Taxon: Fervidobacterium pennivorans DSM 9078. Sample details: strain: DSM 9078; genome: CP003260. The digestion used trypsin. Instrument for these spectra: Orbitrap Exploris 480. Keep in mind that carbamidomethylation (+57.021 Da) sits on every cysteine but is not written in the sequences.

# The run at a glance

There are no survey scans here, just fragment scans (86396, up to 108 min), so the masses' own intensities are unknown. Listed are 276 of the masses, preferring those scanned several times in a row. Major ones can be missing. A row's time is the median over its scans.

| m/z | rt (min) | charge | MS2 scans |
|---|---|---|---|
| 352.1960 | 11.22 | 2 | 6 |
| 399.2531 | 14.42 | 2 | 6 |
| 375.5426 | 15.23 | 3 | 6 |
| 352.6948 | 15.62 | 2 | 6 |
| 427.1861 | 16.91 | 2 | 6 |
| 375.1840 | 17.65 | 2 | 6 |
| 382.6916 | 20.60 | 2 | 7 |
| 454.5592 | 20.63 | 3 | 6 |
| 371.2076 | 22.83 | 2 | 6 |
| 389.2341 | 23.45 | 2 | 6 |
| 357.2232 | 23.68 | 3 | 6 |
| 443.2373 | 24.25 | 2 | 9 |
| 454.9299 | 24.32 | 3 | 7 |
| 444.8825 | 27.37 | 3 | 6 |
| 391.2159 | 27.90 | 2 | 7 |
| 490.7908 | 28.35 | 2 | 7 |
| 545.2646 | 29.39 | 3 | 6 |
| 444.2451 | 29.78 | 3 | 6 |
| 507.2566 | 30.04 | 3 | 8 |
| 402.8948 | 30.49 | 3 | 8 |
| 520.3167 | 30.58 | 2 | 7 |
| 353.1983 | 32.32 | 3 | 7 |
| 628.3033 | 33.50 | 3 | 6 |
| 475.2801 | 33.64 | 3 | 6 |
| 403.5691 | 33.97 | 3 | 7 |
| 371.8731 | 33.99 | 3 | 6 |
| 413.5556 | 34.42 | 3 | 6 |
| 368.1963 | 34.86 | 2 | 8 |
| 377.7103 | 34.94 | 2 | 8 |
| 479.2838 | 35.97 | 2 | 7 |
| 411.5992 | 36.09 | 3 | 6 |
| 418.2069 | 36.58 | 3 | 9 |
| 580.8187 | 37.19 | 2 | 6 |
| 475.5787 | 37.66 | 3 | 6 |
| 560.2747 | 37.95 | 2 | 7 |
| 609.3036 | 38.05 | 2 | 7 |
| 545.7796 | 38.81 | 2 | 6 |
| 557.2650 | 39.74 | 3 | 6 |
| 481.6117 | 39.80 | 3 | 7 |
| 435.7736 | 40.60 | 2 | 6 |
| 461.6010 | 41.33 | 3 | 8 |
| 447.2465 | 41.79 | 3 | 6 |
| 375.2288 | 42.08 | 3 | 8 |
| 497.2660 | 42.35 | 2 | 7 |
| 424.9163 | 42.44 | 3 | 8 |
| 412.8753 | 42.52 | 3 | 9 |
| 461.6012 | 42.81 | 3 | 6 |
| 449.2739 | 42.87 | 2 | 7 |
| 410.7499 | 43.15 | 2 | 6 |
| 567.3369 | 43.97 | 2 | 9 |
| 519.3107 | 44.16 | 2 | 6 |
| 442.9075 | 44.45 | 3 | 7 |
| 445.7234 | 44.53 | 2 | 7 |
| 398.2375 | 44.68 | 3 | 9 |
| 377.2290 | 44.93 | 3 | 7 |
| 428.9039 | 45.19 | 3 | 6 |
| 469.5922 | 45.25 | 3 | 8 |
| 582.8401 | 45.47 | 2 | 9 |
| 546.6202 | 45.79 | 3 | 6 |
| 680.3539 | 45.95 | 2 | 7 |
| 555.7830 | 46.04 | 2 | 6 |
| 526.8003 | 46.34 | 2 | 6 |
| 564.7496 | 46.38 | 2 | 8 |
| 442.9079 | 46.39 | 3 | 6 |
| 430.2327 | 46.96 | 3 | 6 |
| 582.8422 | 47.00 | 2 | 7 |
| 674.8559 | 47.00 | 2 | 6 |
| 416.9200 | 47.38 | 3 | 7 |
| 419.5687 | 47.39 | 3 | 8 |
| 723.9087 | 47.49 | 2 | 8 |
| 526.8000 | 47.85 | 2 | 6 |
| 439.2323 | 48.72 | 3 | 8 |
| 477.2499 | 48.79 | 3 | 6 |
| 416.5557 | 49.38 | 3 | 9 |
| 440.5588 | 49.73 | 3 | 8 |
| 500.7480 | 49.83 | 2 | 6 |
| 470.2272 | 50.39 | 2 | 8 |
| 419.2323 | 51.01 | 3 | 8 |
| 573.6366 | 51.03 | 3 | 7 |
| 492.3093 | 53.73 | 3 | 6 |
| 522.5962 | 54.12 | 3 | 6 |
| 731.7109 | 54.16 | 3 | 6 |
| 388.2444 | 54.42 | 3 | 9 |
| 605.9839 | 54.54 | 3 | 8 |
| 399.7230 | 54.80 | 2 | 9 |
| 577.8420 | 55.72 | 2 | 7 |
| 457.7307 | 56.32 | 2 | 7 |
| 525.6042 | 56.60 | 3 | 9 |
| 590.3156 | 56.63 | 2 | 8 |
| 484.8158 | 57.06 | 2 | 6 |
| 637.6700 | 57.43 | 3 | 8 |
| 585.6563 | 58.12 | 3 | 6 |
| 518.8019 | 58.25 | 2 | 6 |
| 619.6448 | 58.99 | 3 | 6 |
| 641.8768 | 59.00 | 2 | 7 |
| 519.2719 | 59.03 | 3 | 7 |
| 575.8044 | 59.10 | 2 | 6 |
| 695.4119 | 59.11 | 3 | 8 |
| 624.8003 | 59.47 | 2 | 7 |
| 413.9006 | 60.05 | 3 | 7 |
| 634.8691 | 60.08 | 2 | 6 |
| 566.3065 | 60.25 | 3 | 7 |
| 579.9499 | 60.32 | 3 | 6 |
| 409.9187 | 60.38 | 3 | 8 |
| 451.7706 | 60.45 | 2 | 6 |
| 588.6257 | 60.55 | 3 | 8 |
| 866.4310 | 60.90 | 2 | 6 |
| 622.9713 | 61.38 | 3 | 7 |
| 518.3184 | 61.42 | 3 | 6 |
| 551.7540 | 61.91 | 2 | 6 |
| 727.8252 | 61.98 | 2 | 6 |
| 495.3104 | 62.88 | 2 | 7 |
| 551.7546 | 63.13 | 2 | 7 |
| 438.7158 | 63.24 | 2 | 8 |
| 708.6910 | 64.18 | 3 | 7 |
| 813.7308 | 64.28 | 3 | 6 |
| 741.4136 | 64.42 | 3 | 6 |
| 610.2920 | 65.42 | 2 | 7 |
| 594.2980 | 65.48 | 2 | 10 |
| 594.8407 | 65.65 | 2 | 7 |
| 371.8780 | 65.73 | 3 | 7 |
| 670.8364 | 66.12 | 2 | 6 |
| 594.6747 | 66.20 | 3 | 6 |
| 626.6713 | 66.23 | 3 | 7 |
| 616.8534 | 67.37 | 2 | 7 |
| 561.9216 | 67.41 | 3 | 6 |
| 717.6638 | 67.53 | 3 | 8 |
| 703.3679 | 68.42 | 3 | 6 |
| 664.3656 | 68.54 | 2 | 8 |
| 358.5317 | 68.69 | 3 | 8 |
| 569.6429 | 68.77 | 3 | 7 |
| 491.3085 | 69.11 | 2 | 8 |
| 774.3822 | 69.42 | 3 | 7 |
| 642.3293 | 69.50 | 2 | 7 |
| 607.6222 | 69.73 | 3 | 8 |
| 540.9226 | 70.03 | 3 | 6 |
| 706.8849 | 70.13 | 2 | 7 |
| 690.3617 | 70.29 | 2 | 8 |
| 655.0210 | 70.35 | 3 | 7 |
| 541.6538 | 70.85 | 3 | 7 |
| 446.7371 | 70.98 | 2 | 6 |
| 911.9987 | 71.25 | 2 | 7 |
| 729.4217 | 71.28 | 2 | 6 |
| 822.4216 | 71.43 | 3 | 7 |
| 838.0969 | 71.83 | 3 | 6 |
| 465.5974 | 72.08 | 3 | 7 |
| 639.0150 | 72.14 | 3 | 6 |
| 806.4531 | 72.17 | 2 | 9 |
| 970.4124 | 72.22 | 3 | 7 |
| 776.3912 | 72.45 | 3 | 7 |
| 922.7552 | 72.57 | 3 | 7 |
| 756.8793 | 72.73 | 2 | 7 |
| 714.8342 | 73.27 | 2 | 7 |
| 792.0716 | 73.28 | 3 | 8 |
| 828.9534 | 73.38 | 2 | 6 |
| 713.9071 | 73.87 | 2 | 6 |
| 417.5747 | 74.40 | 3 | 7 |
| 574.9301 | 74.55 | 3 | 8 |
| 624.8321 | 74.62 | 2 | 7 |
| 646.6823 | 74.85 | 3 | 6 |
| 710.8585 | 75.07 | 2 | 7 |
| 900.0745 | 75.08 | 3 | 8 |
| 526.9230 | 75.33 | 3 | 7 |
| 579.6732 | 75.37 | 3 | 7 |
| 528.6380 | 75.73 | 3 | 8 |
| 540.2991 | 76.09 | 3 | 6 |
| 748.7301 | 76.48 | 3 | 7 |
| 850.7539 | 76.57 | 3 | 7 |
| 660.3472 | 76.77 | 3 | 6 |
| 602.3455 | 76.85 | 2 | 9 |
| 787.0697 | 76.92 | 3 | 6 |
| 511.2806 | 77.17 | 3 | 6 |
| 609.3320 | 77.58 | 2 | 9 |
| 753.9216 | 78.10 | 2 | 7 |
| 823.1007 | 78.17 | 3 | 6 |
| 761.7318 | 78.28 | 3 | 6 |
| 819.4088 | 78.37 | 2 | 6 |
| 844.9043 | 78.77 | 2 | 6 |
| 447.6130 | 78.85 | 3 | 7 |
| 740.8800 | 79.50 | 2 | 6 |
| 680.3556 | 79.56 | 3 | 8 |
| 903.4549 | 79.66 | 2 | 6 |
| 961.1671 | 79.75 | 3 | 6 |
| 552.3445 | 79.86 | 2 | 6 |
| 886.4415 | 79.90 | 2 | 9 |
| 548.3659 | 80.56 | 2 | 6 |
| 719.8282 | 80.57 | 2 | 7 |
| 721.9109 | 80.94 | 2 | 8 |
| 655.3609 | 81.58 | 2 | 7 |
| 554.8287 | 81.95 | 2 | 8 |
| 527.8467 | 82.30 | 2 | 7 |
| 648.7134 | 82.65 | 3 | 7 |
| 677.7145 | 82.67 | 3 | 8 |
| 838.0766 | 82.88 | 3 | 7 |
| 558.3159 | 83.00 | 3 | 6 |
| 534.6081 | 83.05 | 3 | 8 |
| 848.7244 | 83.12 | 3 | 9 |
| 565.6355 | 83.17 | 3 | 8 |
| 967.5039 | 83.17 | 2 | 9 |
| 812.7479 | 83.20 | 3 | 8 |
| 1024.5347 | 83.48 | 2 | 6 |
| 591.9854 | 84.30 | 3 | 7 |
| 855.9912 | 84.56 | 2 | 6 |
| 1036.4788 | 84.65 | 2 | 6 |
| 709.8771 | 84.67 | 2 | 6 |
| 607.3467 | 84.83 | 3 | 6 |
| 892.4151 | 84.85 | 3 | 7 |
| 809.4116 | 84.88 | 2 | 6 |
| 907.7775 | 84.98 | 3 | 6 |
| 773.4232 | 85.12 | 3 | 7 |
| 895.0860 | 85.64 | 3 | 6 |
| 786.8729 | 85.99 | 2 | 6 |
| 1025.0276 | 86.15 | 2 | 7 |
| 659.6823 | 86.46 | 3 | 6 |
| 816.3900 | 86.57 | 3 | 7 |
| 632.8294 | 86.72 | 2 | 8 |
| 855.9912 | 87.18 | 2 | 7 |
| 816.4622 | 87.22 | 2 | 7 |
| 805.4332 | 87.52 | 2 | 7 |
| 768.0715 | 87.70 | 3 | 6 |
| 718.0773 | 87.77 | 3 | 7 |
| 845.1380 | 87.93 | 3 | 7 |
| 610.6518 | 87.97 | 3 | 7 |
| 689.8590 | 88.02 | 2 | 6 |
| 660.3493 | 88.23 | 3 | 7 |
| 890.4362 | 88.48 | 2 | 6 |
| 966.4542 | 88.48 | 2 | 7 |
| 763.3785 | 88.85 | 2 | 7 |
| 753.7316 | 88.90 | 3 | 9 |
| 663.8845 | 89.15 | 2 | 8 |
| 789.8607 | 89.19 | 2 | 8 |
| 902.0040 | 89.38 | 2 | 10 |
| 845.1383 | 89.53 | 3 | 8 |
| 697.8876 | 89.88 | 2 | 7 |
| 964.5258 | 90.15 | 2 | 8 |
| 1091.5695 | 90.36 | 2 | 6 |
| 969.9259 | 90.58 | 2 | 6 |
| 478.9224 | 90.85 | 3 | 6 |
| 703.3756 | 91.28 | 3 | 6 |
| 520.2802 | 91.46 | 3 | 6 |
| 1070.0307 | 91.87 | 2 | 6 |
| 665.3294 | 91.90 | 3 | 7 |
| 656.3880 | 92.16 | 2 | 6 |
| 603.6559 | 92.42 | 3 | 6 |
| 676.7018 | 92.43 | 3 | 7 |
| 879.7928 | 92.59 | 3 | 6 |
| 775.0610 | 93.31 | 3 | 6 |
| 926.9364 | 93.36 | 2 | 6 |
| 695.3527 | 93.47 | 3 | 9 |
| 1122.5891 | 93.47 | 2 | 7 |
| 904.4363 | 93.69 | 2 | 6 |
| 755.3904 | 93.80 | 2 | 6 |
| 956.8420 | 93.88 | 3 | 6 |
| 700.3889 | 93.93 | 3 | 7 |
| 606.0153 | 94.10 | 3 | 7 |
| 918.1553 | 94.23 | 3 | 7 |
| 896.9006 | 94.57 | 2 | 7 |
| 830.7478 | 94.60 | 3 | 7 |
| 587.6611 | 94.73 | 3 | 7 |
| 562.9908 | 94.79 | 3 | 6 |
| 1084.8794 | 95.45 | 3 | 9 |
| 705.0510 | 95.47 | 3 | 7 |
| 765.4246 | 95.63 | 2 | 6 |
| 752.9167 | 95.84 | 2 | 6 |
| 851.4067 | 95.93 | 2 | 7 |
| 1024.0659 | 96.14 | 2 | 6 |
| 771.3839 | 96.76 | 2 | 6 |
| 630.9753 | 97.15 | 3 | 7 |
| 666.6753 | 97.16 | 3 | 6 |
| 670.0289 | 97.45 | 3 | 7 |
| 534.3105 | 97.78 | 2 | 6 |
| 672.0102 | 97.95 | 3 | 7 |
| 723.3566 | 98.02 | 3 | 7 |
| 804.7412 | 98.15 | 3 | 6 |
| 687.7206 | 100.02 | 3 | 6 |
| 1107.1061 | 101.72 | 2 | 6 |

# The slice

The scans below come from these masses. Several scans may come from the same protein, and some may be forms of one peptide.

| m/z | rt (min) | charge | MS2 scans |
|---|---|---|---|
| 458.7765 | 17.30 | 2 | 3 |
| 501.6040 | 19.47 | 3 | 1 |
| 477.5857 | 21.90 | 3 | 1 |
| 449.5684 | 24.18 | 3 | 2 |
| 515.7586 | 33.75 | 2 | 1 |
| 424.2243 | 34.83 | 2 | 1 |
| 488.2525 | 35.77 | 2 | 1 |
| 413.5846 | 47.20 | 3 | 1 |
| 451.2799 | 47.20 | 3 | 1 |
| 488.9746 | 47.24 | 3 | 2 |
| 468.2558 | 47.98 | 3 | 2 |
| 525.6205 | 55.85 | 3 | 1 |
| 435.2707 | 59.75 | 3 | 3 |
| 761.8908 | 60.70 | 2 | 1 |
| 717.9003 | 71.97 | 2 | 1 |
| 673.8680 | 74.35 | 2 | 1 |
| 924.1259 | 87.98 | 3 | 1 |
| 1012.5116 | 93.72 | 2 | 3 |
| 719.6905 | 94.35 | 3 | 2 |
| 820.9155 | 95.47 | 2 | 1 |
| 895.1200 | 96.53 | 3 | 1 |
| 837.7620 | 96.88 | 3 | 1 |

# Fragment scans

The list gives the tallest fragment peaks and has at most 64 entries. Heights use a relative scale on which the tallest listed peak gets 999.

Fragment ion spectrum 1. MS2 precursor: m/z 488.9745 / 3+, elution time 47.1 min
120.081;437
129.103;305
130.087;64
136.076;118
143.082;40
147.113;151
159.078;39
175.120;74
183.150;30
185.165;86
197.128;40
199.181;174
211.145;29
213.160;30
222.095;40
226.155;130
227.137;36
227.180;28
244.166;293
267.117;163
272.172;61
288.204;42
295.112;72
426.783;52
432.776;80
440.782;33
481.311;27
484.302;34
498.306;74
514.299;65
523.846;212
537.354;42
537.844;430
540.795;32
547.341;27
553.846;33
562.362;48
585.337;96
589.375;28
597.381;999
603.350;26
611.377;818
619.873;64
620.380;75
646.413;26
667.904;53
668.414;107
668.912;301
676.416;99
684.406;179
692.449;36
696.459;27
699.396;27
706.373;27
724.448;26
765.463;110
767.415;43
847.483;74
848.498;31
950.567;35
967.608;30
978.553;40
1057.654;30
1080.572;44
Matches:
* LIDRPIRPLFPK: near certain
Interpreted peaks: imm(F) at 120.081, y1-H2O at 129.103, y1-NH3 at 130.087, y1 at 147.113, internal-PI-CO at 183.150, a2 at 199.181, internal-PI at 211.145, y2-H2O at 226.155, y2-NH3 at 227.137, y2 at 244.166, b7 2+ at 432.776, b4 at 498.306, b9 2+ at 537.844, y9-NH3 2+ at 553.846, y9 2+ at 562.362, b10 2+ at 611.377, y10 2+ at 619.873, y10 2+ isotope at 620.380, y11-NH3 2+ at 667.904, y11 2+ at 676.416, internal-PIRPLF at 724.448, y8 at 967.608, b9-NH3 at 1057.654

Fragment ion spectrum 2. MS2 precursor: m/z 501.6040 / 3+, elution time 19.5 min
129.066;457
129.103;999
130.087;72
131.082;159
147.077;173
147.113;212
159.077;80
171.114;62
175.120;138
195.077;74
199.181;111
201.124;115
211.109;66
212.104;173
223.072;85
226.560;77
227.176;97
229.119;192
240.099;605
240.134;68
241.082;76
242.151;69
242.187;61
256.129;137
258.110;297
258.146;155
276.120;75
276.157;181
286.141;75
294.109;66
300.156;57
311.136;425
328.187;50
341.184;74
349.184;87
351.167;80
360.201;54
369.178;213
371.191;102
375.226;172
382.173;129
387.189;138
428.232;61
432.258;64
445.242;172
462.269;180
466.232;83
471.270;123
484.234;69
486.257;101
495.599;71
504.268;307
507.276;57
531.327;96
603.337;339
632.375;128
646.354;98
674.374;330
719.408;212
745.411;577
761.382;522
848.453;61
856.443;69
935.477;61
Matches:
* REGKPSESGILSSR: very likely
Interpreted peaks: y1 at 175.120, y3 at 349.184, y4-NH3 at 445.242, y4 at 462.269, b4 at 471.270, prec-H2O 3+ at 495.599, y6 at 632.375, y7 at 719.408, y8 at 848.453, y9 at 935.477

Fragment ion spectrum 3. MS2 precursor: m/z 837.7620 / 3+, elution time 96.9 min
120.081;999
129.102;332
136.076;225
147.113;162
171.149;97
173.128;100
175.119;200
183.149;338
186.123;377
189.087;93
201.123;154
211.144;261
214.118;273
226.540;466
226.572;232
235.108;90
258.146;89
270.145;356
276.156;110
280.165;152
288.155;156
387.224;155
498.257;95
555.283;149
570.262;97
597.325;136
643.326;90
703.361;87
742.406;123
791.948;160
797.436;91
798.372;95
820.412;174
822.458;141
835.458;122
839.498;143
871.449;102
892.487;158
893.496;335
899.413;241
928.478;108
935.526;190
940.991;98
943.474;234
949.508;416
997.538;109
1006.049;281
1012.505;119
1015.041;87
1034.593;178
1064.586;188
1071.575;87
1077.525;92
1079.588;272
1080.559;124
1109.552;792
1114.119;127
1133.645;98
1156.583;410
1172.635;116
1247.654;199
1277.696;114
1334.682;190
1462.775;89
Matches:
* NVSDKVVEGIDFVPLTVEYMEK: near certain
Interpreted peaks: imm(F) at 120.081, y1-H2O at 129.102, imm(Y) at 136.076, y1 at 147.113, a2 at 186.123, b2 at 214.118, y2-H2O at 258.146, y2 at 276.156, y9 2+ at 555.283, y4 at 570.262, b12-H2O 2+ at 643.326, internal-PLTVEY at 703.361, b7 at 742.406, y6 at 798.372, b8 at 871.449, y7 at 899.413, b9 at 928.478, y8 at 1012.505, y9 at 1109.552, b11 at 1156.583

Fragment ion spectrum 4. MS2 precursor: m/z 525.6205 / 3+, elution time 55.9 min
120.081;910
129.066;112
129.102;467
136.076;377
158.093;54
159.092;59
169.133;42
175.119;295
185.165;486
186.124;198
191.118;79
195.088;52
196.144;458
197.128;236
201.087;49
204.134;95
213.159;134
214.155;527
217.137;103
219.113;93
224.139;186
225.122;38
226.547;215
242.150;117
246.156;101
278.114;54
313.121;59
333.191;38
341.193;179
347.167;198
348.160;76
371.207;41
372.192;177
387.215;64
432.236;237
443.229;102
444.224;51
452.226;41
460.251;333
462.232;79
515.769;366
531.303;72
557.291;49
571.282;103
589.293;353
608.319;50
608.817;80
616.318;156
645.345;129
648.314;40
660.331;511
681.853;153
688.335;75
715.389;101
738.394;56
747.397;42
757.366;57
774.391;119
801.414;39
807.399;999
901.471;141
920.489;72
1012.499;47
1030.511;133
Matches:
* VLFGKEWVFQHGK: near certain
Interpreted peaks: imm(F) at 120.081, y1-H2O at 129.102, imm(W) at 159.092, a2 at 185.165, y2-H2O at 186.124, y2 at 204.134, b2 at 213.159, internal-FGK at 333.191, y3 at 341.193, internal-KEW at 444.224, y4-NH3 at 452.226, internal-FGKE at 462.232, y10 2+ at 608.319, y5 at 616.318, y11 2+ at 681.853, y6 at 715.389, y12 2+ at 738.394, y7 at 901.471, y8-H2O at 1012.499, y8 at 1030.511
Likely also present: QIFAELGDR (2+), giving y1 at 175.119, b2 at 242.150, y3 at 347.167, y4 at 460.251, y5 at 589.293, y6 at 660.331, y7 at 807.399, y8 at 920.489

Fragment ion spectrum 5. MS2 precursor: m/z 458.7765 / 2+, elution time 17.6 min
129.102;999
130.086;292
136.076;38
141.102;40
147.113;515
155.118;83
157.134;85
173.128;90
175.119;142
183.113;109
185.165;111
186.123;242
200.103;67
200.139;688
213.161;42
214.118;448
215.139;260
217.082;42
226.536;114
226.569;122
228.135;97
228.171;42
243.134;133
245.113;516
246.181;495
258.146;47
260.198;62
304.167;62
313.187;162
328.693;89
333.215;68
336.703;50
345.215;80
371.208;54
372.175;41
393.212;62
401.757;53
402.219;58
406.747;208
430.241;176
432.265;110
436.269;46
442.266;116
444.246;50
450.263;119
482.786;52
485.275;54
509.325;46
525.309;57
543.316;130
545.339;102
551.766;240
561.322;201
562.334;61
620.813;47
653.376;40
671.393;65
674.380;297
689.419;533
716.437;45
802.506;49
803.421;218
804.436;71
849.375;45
Matches:
* NIKEVSVK: near certain
Interpreted peaks: y1-H2O at 129.102, y1-NH3 at 130.086, y1 at 147.113, a2 at 200.139, b2 at 228.135, y2-H2O at 228.171, y2 at 246.181, y3 at 333.215, y6-NH3 2+ at 336.703, y6 2+ at 345.215, y7 2+ at 401.757, internal-KEVS at 444.246, prec-NH3 2+ at 450.263, b4 at 485.275, y5-H2O at 543.316, y5 at 561.322, y6 at 689.419, y7 at 802.506

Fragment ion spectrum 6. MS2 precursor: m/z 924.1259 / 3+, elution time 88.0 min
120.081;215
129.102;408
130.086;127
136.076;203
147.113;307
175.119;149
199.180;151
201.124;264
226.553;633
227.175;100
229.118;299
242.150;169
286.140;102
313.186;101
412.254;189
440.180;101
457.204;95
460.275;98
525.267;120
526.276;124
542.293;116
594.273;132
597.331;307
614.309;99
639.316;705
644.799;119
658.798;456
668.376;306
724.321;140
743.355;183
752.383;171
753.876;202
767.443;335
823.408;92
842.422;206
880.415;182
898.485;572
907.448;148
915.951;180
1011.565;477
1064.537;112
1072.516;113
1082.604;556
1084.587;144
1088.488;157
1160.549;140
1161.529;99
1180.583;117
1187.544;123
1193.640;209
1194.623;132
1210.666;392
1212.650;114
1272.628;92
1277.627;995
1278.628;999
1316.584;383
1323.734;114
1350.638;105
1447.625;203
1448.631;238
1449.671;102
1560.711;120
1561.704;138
Matches:
* VEGEAKEVTEDEMLQALMVAHEAIK: near certain
Interpreted peaks: y1-H2O at 129.102, y1-NH3 at 130.086, y1 at 147.113, a2 at 201.124, b2 at 229.118, internal-LQ at 242.150, b3 at 286.140, internal-LQA at 313.186, y4 at 460.275, b11 2+ at 594.273, y5 at 597.331, b6 at 614.309, b12 2+ at 658.798, y6 at 668.376, b13 2+ at 724.321, b7 at 743.355, y7 at 767.443, b8 at 842.422, b16 2+ at 880.415, y8 at 898.485, y9 at 1011.565, b10 at 1072.516, y10 at 1082.604, b11 at 1187.544, y11-NH3 at 1193.640, y11 at 1210.666, b12 at 1316.584, y12 at 1323.734, b13 at 1447.625, b13 isotope at 1448.631, b14 at 1560.711, b14 isotope at 1561.704

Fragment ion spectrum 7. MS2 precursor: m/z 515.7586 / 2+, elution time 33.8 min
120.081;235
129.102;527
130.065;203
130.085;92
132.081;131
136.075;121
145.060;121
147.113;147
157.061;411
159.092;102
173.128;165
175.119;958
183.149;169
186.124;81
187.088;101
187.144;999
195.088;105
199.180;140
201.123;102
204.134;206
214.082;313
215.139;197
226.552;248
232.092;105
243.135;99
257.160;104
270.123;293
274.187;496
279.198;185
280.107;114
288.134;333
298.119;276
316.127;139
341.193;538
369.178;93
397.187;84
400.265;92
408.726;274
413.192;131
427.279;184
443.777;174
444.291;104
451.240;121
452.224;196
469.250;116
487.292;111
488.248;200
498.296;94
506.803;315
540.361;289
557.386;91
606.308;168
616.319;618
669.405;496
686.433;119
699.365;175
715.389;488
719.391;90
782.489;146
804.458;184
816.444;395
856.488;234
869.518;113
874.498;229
Relative to scan 4, the neutral mass is about 544.34 Da lighter. Shared peaks include that scan's y2, y3, y5 and y6.
Matches:
* EWVFQHGK: near certain
Interpreted peaks: imm(F) at 120.081, y1-H2O at 129.102, y1-NH3 at 130.085, y1 at 147.113, imm(W) at 159.092, y2-H2O at 186.124, y2 at 204.134, a2 at 288.134, b2-H2O at 298.119, b2 at 316.127, y3 at 341.193, b3-H2O at 397.187, internal-FQH at 413.192, y7 2+ at 451.240, y4-NH3 at 452.224, y4 at 469.250, y5 at 616.319, y6 at 715.389
Likely also present: GSSLEILRR (2+), giving b2 at 145.060, y1 at 175.119, b3 at 232.092, y4 at 557.386, y5 at 686.433, b8 at 856.488

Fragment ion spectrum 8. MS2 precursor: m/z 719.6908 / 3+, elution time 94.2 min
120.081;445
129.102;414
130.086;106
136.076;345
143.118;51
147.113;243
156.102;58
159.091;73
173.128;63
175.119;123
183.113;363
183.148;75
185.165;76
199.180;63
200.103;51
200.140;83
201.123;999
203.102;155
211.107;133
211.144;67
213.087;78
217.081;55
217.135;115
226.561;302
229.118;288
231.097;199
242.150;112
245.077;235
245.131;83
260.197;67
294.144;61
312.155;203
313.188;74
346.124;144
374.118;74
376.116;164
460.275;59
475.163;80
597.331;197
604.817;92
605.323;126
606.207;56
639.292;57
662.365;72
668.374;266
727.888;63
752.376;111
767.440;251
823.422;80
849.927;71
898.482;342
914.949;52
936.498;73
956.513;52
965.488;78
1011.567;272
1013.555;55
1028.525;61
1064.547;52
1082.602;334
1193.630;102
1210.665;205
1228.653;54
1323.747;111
Compared with scan 6, the neutral mass is about 613.31 Da lighter. Shared peaks include scan 6's y5, y6, y7, y8, y9, y10, y11 and y12. Moved by the same mass: that scan's b8 to 229.118 (b2 here).
Matches:
* EVTEDEMLQALMVAHEAIK: near certain
Interpreted peaks: y1-H2O at 129.102, y1-NH3 at 130.086, y1 at 147.113, internal-QA at 200.103, a2 at 201.123, internal-TE-CO at 203.102, b2-H2O at 211.107, internal-TE-H2O at 213.087, internal-ED-CO at 217.081, internal-ML-CO at 217.135, b2 at 229.118, internal-TE at 231.097, internal-LQ at 242.150, internal-ED at 245.077, internal-ML at 245.131, y2 at 260.197, b3-H2O at 312.155, internal-LQA at 313.188, internal-TED at 346.124, internal-EDE at 374.118, internal-DEM at 376.116, y4 at 460.275, internal-TEDE at 475.163, y5 at 597.331, y6 at 668.374, y13 2+ at 727.888, y7 at 767.440, y15 2+ at 849.927, y8 at 898.482, y9 at 1011.567, y10 at 1082.602, y11-NH3 at 1193.630, y11 at 1210.665, y12 at 1323.747

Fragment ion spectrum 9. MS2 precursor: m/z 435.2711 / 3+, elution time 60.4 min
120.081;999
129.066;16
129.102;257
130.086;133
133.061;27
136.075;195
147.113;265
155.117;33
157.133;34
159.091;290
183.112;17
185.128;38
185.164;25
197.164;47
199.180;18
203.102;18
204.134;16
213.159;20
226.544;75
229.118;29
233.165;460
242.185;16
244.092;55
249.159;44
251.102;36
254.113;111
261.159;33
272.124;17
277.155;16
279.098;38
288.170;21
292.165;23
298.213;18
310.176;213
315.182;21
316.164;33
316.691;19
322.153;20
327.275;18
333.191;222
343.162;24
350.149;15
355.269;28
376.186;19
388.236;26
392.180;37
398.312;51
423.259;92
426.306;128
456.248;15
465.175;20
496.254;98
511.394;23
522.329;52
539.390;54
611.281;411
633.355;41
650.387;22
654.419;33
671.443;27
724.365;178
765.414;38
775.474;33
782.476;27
Matches:
* KILALDQVIYK: near certain
Interpreted peaks: y1-H2O at 129.102, y1-NH3 at 130.086, imm(Y) at 136.075, y1 at 147.113, b2 at 242.185, y2-H2O at 292.165, internal-ILA at 298.213, y2 at 310.176, a3 at 327.275, internal-DQV at 343.162, b3 at 355.269, a4 at 398.312, y3 at 423.259, b4 at 426.306, internal-LDQV at 456.248, a5 at 511.394, y4 at 522.329, b5 at 539.390, y5-NH3 at 633.355, y5 at 650.387, b6 at 654.419, y6 at 765.414, b7 at 782.476

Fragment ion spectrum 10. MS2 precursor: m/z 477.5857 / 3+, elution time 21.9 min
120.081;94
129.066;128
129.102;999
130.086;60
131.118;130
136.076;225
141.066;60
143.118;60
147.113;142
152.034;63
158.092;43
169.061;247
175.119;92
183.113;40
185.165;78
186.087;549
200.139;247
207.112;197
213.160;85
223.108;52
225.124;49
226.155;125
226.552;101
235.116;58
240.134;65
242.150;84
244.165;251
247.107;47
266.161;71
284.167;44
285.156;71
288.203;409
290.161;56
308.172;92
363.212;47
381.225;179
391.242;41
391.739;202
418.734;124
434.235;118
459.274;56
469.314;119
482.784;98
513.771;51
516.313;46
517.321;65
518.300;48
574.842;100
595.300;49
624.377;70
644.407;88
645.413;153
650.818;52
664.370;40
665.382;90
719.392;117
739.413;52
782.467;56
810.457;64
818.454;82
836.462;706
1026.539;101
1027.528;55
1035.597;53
Matches:
* IQYSEGFHPKPK: near certain
Interpreted peaks: imm(F) at 120.081, y1-H2O at 129.102, y1-NH3 at 130.086, imm(Y) at 136.076, y1 at 147.113, b2-NH3 at 225.124, y2-H2O at 226.155, b2 at 242.150, y2 at 244.165, y4 at 469.314, y9 2+ at 513.771, y10 2+ at 595.300, y11-NH3 2+ at 650.818, y7 at 810.457, y9 at 1026.539
Likely also present: GQVLAKPGSITPHK (3+), giving b2 at 186.087, b3 at 285.156, y3 at 381.225, y7 at 739.413, y8 at 836.462, y10 at 1035.597

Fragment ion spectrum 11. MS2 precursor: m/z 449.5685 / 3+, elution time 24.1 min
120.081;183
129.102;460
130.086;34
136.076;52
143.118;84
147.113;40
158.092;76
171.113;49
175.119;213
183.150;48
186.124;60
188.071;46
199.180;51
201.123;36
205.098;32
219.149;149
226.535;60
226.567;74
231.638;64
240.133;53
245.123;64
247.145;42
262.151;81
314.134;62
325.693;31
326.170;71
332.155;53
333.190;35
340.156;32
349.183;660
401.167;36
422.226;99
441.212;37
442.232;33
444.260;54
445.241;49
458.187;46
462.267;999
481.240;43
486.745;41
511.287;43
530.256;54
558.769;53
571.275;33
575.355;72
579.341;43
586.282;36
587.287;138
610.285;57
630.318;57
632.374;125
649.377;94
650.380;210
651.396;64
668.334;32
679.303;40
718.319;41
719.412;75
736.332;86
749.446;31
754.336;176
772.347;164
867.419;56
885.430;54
Against scan 2, this peptide measures about 156.11 Da lighter. Shared peaks include scan 2's y1, y3, y4, y6 and y7.
Matches:
* EGKPSESGILSSR: near certain
Interpreted peaks: internal-GI-CO at 143.118, y1-NH3 at 158.092, internal-GI at 171.113, y1 at 175.119, internal-GK at 186.124, internal-LS at 201.123, y4 2+ at 231.638, y2-NH3 at 245.123, y2 at 262.151, internal-PSE at 314.134, y3-NH3 at 332.155, y3 at 349.183, internal-PSES at 401.167, internal-KPSE at 442.232, y4-H2O at 444.260, y4-NH3 at 445.241, internal-PSESG at 458.187, y4 at 462.267, b5-H2O at 481.240, internal-PSESGI at 571.275, y5 at 575.355, b6-H2O at 610.285, y6 at 632.374, y7 at 719.412, b8-H2O at 754.336, b8 at 772.347, b9-H2O at 867.419, b9 at 885.430

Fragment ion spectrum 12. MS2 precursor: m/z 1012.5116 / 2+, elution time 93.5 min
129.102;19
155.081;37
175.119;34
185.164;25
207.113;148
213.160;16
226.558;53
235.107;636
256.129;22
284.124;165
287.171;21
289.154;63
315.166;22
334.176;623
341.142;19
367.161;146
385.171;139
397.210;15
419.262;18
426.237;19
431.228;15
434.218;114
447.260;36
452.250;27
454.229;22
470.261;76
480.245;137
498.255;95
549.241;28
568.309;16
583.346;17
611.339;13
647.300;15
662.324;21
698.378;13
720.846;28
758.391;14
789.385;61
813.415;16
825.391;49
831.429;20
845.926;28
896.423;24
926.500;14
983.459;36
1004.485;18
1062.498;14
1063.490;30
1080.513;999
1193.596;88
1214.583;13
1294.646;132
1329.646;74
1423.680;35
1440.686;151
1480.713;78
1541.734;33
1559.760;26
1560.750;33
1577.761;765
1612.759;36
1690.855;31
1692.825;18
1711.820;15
Matches: no peptide assigned

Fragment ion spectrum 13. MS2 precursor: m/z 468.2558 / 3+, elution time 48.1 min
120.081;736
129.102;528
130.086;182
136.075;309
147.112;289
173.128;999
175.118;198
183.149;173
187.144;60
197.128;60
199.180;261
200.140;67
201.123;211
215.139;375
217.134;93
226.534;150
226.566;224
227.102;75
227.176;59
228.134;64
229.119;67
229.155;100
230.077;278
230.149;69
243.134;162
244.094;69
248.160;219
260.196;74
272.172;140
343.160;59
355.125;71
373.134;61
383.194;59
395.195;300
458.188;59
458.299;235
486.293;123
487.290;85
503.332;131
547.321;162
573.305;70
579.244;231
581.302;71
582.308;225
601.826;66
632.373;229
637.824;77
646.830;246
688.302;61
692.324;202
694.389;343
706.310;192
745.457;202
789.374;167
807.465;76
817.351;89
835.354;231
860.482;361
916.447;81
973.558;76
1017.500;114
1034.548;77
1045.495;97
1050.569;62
Matches:
* TVDNLDIESLKR: near certain
Interpreted peaks: a2 at 173.128, y1 at 175.118, y3-NH3 2+ at 200.140, b2 at 201.123, internal-DNL at 343.160, internal-DNLD at 458.188, y8 2+ at 487.290, y4 at 503.332, y10 2+ at 601.826, y5 at 632.373, y6 at 745.457, y7 at 860.482, y8 at 973.558

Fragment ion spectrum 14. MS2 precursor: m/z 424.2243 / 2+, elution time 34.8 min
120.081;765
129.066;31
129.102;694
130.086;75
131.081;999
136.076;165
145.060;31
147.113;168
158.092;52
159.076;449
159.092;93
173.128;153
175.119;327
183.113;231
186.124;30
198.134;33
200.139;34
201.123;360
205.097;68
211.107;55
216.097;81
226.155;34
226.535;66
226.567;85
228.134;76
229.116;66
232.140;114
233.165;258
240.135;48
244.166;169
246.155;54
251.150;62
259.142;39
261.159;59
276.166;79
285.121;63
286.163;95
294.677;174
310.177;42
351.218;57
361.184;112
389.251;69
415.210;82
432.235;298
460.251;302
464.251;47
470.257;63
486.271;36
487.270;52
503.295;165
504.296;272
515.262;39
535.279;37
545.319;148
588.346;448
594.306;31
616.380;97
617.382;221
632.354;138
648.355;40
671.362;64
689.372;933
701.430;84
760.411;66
Matches:
* SAGSIWAR: near certain
Interpreted peaks: a2 at 131.081, y1-NH3 at 158.092, b2 at 159.076, imm(W) at 159.092, y1 at 175.119, b3 at 216.097, y2 at 246.155, b4-H2O at 285.121, y3-NH3 at 415.210, y3 at 432.235, y4 at 545.319, y5 at 632.354, y6-H2O at 671.362, y6 at 689.372, y7 at 760.411

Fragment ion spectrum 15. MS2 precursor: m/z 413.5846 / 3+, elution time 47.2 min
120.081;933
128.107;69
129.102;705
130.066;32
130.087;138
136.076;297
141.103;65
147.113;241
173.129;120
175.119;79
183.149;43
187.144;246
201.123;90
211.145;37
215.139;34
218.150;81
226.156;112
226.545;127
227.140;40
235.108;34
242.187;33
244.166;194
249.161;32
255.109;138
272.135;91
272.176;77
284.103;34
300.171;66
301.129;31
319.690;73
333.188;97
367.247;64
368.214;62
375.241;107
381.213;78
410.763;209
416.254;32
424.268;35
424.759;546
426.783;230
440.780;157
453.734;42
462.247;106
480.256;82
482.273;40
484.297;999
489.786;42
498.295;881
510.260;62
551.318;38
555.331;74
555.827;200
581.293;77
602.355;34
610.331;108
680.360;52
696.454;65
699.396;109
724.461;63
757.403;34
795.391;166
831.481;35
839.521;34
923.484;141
Compared with scan 1, the neutral mass is about 226.17 Da lighter. The peaks in common include scan 1's y1 and y2. Moved by the same mass, divided by the ion's charge: that scan's b4 to 272.135 (b2 here), b7 2+ to 319.690 (b5 2+ here), b9 2+ to 424.759 (b7 2+ here), b10 2+ to 498.295 (b8 2+ here).
Matches:
* DRPIRPLFPK: near certain
Interpreted peaks: imm(F) at 120.081, y1-H2O at 129.102, y1-NH3 at 130.087, y1 at 147.113, y2-H2O at 226.156, y2-NH3 at 227.140, y2 at 244.166, b2-NH3 at 255.109, b2 at 272.135, b5 2+ at 319.690, internal-RPI at 367.247, b6 2+ at 368.214, y9 3+ at 375.241, b7 2+ at 424.759, b4 at 482.273, b8 2+ at 498.295, b7-NH3 at 831.481

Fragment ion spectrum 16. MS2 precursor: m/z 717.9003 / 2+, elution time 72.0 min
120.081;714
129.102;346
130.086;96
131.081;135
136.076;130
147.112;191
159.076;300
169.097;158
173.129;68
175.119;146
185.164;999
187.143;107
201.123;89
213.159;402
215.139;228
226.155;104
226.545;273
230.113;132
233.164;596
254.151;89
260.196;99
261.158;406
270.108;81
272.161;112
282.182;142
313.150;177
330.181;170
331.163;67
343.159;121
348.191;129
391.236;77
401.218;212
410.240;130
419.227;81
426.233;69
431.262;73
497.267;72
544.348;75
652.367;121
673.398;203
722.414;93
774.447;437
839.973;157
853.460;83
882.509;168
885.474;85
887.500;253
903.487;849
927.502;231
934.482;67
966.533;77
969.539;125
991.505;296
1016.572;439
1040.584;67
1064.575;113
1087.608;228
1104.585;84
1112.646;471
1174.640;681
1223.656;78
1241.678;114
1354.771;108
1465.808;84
Matches:
* FLSAIETSNAIIR: near certain
Interpreted peaks: imm(F) at 120.081, internal-LS-CO at 173.129, y1 at 175.119, internal-LS at 201.123, a2 at 233.164, internal-LSA-H2O at 254.151, b2 at 261.158, internal-LSA at 272.161, b3-H2O at 330.181, b3 at 348.191, a4 at 391.236, b4-H2O at 401.218, b4 at 419.227, y6 at 673.398, y7 at 774.447, y8-H2O at 885.474, y8 at 903.487, y9 at 1016.572, y10 at 1087.608, y11 at 1174.640
Likely also present: SAATLGGWM(ox)LGINK (2+), giving y1 at 147.112, b2 at 159.076, b3 at 230.113, b4 at 331.163, y4 at 431.262, y5 at 544.348, y8 at 934.482, y9 at 991.505, y10 at 1104.585

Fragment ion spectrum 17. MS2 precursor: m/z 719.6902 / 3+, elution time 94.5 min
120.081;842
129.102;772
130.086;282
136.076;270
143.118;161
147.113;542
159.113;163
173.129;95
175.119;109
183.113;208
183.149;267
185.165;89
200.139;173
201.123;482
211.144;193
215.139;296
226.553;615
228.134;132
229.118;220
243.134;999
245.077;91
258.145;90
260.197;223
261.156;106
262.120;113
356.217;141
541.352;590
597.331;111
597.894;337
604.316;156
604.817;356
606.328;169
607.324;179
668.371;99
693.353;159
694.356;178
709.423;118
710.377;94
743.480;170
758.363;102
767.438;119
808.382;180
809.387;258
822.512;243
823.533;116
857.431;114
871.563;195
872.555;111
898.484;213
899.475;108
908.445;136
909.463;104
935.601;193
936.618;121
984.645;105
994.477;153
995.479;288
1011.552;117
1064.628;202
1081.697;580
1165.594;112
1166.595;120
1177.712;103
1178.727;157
Same precursor as scan 8 and at about the same time. The peaks in common include that scan's b2, y1, y2, y5, y6, y7 and y8.
Matches:
* EVTEDEMLQALMVAHEAIK: very likely
Interpreted peaks: y1-H2O at 129.102, y1-NH3 at 130.086, y1 at 147.113, a2 at 201.123, b2 at 229.118, y2 at 260.197, y5 at 597.331, y6 at 668.371, y7 at 767.438, y8 at 898.484

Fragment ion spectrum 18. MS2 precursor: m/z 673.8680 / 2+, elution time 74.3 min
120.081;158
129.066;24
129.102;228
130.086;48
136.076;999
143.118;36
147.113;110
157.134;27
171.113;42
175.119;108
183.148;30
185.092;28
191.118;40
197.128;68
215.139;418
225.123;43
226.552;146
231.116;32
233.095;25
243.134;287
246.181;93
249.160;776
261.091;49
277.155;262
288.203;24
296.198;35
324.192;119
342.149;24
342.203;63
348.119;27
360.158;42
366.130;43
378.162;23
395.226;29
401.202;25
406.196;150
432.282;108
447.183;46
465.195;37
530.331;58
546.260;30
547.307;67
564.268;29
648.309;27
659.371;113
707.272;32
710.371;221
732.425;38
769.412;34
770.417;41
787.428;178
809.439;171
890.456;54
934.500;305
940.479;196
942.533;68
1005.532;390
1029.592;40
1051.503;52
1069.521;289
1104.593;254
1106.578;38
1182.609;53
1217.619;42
Matches:
* EIVAFQEEIIR: near certain
Interpreted peaks: imm(F) at 120.081, y1 at 175.119, a2 at 215.139, b2-H2O at 225.123, b2 at 243.134, y2 at 288.203, b3-H2O at 324.192, b3 at 342.203, b4-H2O at 395.226, y4 at 530.331, y5 at 659.371, y6-H2O at 769.412, y6 at 787.428, y7 at 934.500, y8 at 1005.532, y9 at 1104.593

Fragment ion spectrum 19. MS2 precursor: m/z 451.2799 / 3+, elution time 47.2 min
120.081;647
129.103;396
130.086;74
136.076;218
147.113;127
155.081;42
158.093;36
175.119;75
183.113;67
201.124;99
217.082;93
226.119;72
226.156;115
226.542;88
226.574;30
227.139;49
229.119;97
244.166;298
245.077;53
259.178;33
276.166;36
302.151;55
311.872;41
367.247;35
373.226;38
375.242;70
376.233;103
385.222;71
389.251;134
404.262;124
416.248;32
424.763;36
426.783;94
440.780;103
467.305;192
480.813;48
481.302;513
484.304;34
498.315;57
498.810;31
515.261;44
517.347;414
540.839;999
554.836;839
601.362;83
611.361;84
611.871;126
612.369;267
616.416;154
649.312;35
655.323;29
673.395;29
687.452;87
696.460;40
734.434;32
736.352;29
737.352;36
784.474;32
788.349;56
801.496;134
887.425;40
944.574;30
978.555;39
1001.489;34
Compared with scan 1, the neutral mass is about 113.08 Da lighter. Shared peaks include scan 1's y1 and y2. Moved by the same mass, divided by the ion's charge: that scan's b4 to 385.222 (b3 here), b7 2+ to 376.233 (b6 2+ here), b9 2+ to 481.302 (b8 2+ here), b10 2+ to 554.836 (b9 2+ here).
Matches:
* IDRPIRPLFPK: near certain
Interpreted peaks: imm(F) at 120.081, y1-H2O at 129.103, y1-NH3 at 130.086, y1 at 147.113, a2 at 201.124, y2-H2O at 226.156, y2-NH3 at 227.139, b2 at 229.119, y2 at 244.166, internal-RPI at 367.247, y3-H2O at 373.226, y9 3+ at 375.242, b6 2+ at 376.233, b3 at 385.222, b7-NH3 2+ at 416.248, b7 2+ at 424.763, b8 2+ at 481.302, y8 2+ at 484.304, b9 2+ at 554.836, y10-NH3 2+ at 611.361, b6-NH3 at 734.434, b8-NH3 at 944.574

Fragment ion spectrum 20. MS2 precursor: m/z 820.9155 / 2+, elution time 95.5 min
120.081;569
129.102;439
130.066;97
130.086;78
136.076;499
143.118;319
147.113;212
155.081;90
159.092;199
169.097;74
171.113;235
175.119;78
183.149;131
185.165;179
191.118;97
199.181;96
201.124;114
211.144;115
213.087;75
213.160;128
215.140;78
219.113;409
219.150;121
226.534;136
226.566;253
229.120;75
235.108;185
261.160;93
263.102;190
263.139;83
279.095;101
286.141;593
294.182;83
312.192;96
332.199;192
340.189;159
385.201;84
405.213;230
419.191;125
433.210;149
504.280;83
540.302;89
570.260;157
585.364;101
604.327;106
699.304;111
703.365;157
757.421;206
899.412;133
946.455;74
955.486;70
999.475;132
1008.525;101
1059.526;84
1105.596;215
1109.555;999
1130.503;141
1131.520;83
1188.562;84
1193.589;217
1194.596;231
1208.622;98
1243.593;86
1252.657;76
Relative to scan 3, this peptide measures about 870.45 Da lighter. Recurring here: that scan's y1, y4, y7 and y9. Shifted by that mass: that scan's b11 to 286.141 (b3 here).
Matches:
* GIDFVPLTVEYMEK: near certain
Interpreted peaks: imm(F) at 120.081, y1-H2O at 129.102, y1-NH3 at 130.086, imm(Y) at 136.076, a2 at 143.118, y1 at 147.113, b2 at 171.113, b3 at 286.141, internal-PLT-H2O at 294.182, internal-PLT at 312.192, a4 at 405.213, b4 at 433.210, internal-PLTVE at 540.302, y4 at 570.260, y5 at 699.304, internal-PLTVEY at 703.365, y7 at 899.412, y9 at 1109.555, y10 at 1208.622

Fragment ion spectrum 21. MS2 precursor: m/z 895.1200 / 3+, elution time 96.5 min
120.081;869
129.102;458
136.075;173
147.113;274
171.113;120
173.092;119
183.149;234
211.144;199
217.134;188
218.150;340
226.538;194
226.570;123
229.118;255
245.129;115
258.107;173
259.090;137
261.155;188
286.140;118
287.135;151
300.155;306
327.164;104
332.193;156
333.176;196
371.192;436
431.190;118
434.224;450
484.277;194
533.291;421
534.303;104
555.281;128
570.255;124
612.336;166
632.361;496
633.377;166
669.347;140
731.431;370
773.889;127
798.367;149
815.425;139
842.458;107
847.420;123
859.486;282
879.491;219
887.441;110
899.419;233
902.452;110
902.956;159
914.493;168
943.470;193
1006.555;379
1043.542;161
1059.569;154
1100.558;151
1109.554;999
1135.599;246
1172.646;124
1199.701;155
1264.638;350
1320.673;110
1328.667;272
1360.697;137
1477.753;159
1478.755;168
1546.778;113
Against scan 3, the neutral mass is about 172.07 Da heavier. The peaks in common include that scan's y1, y4, y6, y7, y9 and y9 2+. Moved by the same mass: scan 3's b7 to 914.493 (b9 here), b8 to 1043.542 (b10 here), b9 to 1100.558 (b11 here), b11 to 1328.667 (b13 here).
Matches:
* TANVSDKVVEGIDFVPLTVEYMEK: near certain
Interpreted peaks: imm(F) at 120.081, y1-H2O at 129.102, imm(Y) at 136.075, y1 at 147.113, b2 at 173.092, internal-VEG at 286.140, b3 at 287.135, internal-EGI at 300.155, y9 2+ at 555.281, y4 at 570.255, y11-H2O 2+ at 669.347, y6 at 798.367, b8 at 815.425, y7 at 899.419, b9 at 914.493, b10 at 1043.542, b11 at 1100.558, y9 at 1109.554, b13 at 1328.667

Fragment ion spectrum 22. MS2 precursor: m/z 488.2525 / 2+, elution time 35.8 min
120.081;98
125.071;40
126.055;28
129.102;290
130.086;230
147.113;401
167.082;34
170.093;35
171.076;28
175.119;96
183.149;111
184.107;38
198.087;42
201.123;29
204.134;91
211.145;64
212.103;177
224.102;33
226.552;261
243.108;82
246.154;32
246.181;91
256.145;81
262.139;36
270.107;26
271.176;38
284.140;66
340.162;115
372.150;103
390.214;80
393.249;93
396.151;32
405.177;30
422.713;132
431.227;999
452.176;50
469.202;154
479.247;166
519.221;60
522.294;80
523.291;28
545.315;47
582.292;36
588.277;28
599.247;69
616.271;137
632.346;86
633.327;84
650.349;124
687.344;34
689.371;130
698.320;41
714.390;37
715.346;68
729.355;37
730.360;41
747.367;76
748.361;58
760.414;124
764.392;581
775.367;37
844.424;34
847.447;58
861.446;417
Against scan 14, the neutral mass is about 128.06 Da heavier. The peaks in common include scan 14's y1, y2, y4, y5, y6 and y7.
Matches:
* QSAGSIWAR: very likely
Interpreted peaks: y1 at 175.119, b2-H2O at 198.087, y2 at 246.154, b3-NH3 at 270.107, prec-H2O 2+ at 479.247, y4 at 545.315, y5 at 632.346, y6 at 689.371, b7 at 730.360, y7 at 760.414, y8 at 847.447

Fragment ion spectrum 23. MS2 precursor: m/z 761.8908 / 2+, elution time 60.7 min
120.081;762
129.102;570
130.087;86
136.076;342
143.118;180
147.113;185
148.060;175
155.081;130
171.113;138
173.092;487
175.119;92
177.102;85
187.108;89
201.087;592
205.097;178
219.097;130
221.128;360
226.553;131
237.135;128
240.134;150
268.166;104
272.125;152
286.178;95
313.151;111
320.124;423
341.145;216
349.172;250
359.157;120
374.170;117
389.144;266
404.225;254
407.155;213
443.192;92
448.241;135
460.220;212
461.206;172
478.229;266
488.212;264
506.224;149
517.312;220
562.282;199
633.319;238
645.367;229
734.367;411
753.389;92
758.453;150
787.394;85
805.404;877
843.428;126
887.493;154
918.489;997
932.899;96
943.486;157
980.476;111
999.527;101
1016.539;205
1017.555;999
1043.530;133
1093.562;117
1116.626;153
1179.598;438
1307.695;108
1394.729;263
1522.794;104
Matches:
* FGDSVVLATANVSDK: near certain
Interpreted peaks: imm(F) at 120.081, y1-H2O at 129.102, y1-NH3 at 130.087, y1 at 147.113, internal-AT-H2O at 155.081, internal-AT at 173.092, a2 at 177.102, internal-SV at 187.108, b2 at 205.097, internal-SVV-H2O at 268.166, internal-SVV at 286.178, b3 at 320.124, y3 at 349.172, internal-GDSV at 359.157, b4-H2O at 389.144, b4 at 407.155, y4 at 448.241, a5 at 478.229, b5-H2O at 488.212, b5 at 506.224, y5 at 562.282, y6 at 633.319, y7 at 734.367, y8-H2O at 787.394, y8 at 805.404, y9 at 918.489, b10-H2O at 943.486, y10 at 1017.555, y11 at 1116.626

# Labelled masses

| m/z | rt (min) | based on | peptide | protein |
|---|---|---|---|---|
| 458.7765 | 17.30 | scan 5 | NIKEVSVK | Radical SAM-linked protein (H9UAC7) |
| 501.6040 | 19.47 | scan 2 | REGKPSESGILSSR | pnp |
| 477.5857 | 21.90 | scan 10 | IQYSEGFHPKPK | Radical SAM-linked protein (H9UAC7) |
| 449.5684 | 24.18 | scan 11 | EGKPSESGILSSR | pnp |
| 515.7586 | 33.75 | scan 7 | EWVFQHGK | pnp |
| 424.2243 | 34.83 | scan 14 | SAGSIWAR | pnp |
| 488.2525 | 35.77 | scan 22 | QSAGSIWAR | pnp |
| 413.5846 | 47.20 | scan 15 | DRPIRPLFPK | pnp |
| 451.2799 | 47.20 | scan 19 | IDRPIRPLFPK | pnp |
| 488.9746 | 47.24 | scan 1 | LIDRPIRPLFPK | pnp |
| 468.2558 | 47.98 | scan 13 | TVDNLDIESLKR | Radical SAM-linked protein (H9UAC7) |
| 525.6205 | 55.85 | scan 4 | VLFGKEWVFQHGK | pnp |
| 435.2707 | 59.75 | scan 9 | KILALDQVIYK | Radical SAM-linked protein (H9UAC7) |
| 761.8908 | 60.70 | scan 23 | FGDSVVLATANVSDK | pnp |
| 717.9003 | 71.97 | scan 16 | FLSAIETSNAIIR | Radical SAM-linked protein (H9UAC7) |
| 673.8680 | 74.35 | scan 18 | EIVAFQEEIIR | pnp |
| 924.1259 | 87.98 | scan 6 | VEGEAKEVTEDEMLQALMVAHEAIK | pnp |
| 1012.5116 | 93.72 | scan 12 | unknown | - |
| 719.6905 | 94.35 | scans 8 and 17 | EVTEDEMLQALMVAHEAIK | pnp |
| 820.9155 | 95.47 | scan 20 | GIDFVPLTVEYMEK | pnp |
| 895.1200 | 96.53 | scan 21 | TANVSDKVVEGIDFVPLTVEYMEK | pnp |
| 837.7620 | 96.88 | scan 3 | NVSDKVVEGIDFVPLTVEYMEK | pnp |

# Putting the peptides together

- Scans 1, 2, 3, 4, 6, 7, 8, 11, 14, 15, 17, 18, 19, 20, 21, 22 and 23: 16 peptides of Polyribonucleotide nucleotidyltransferase (pnp, H9U9Z9). These scans cover residues 9-21, 25-65, 79-104 and 188-223 of its 694 residues.
- Scans 5, 9, 10, 13 and 16: 5 peptides of Radical SAM-linked protein (Ferpe_0329, H9UAC7). These scans cover residues 13-25, 34-45, 70-89 and 118-128 of its 199 residues.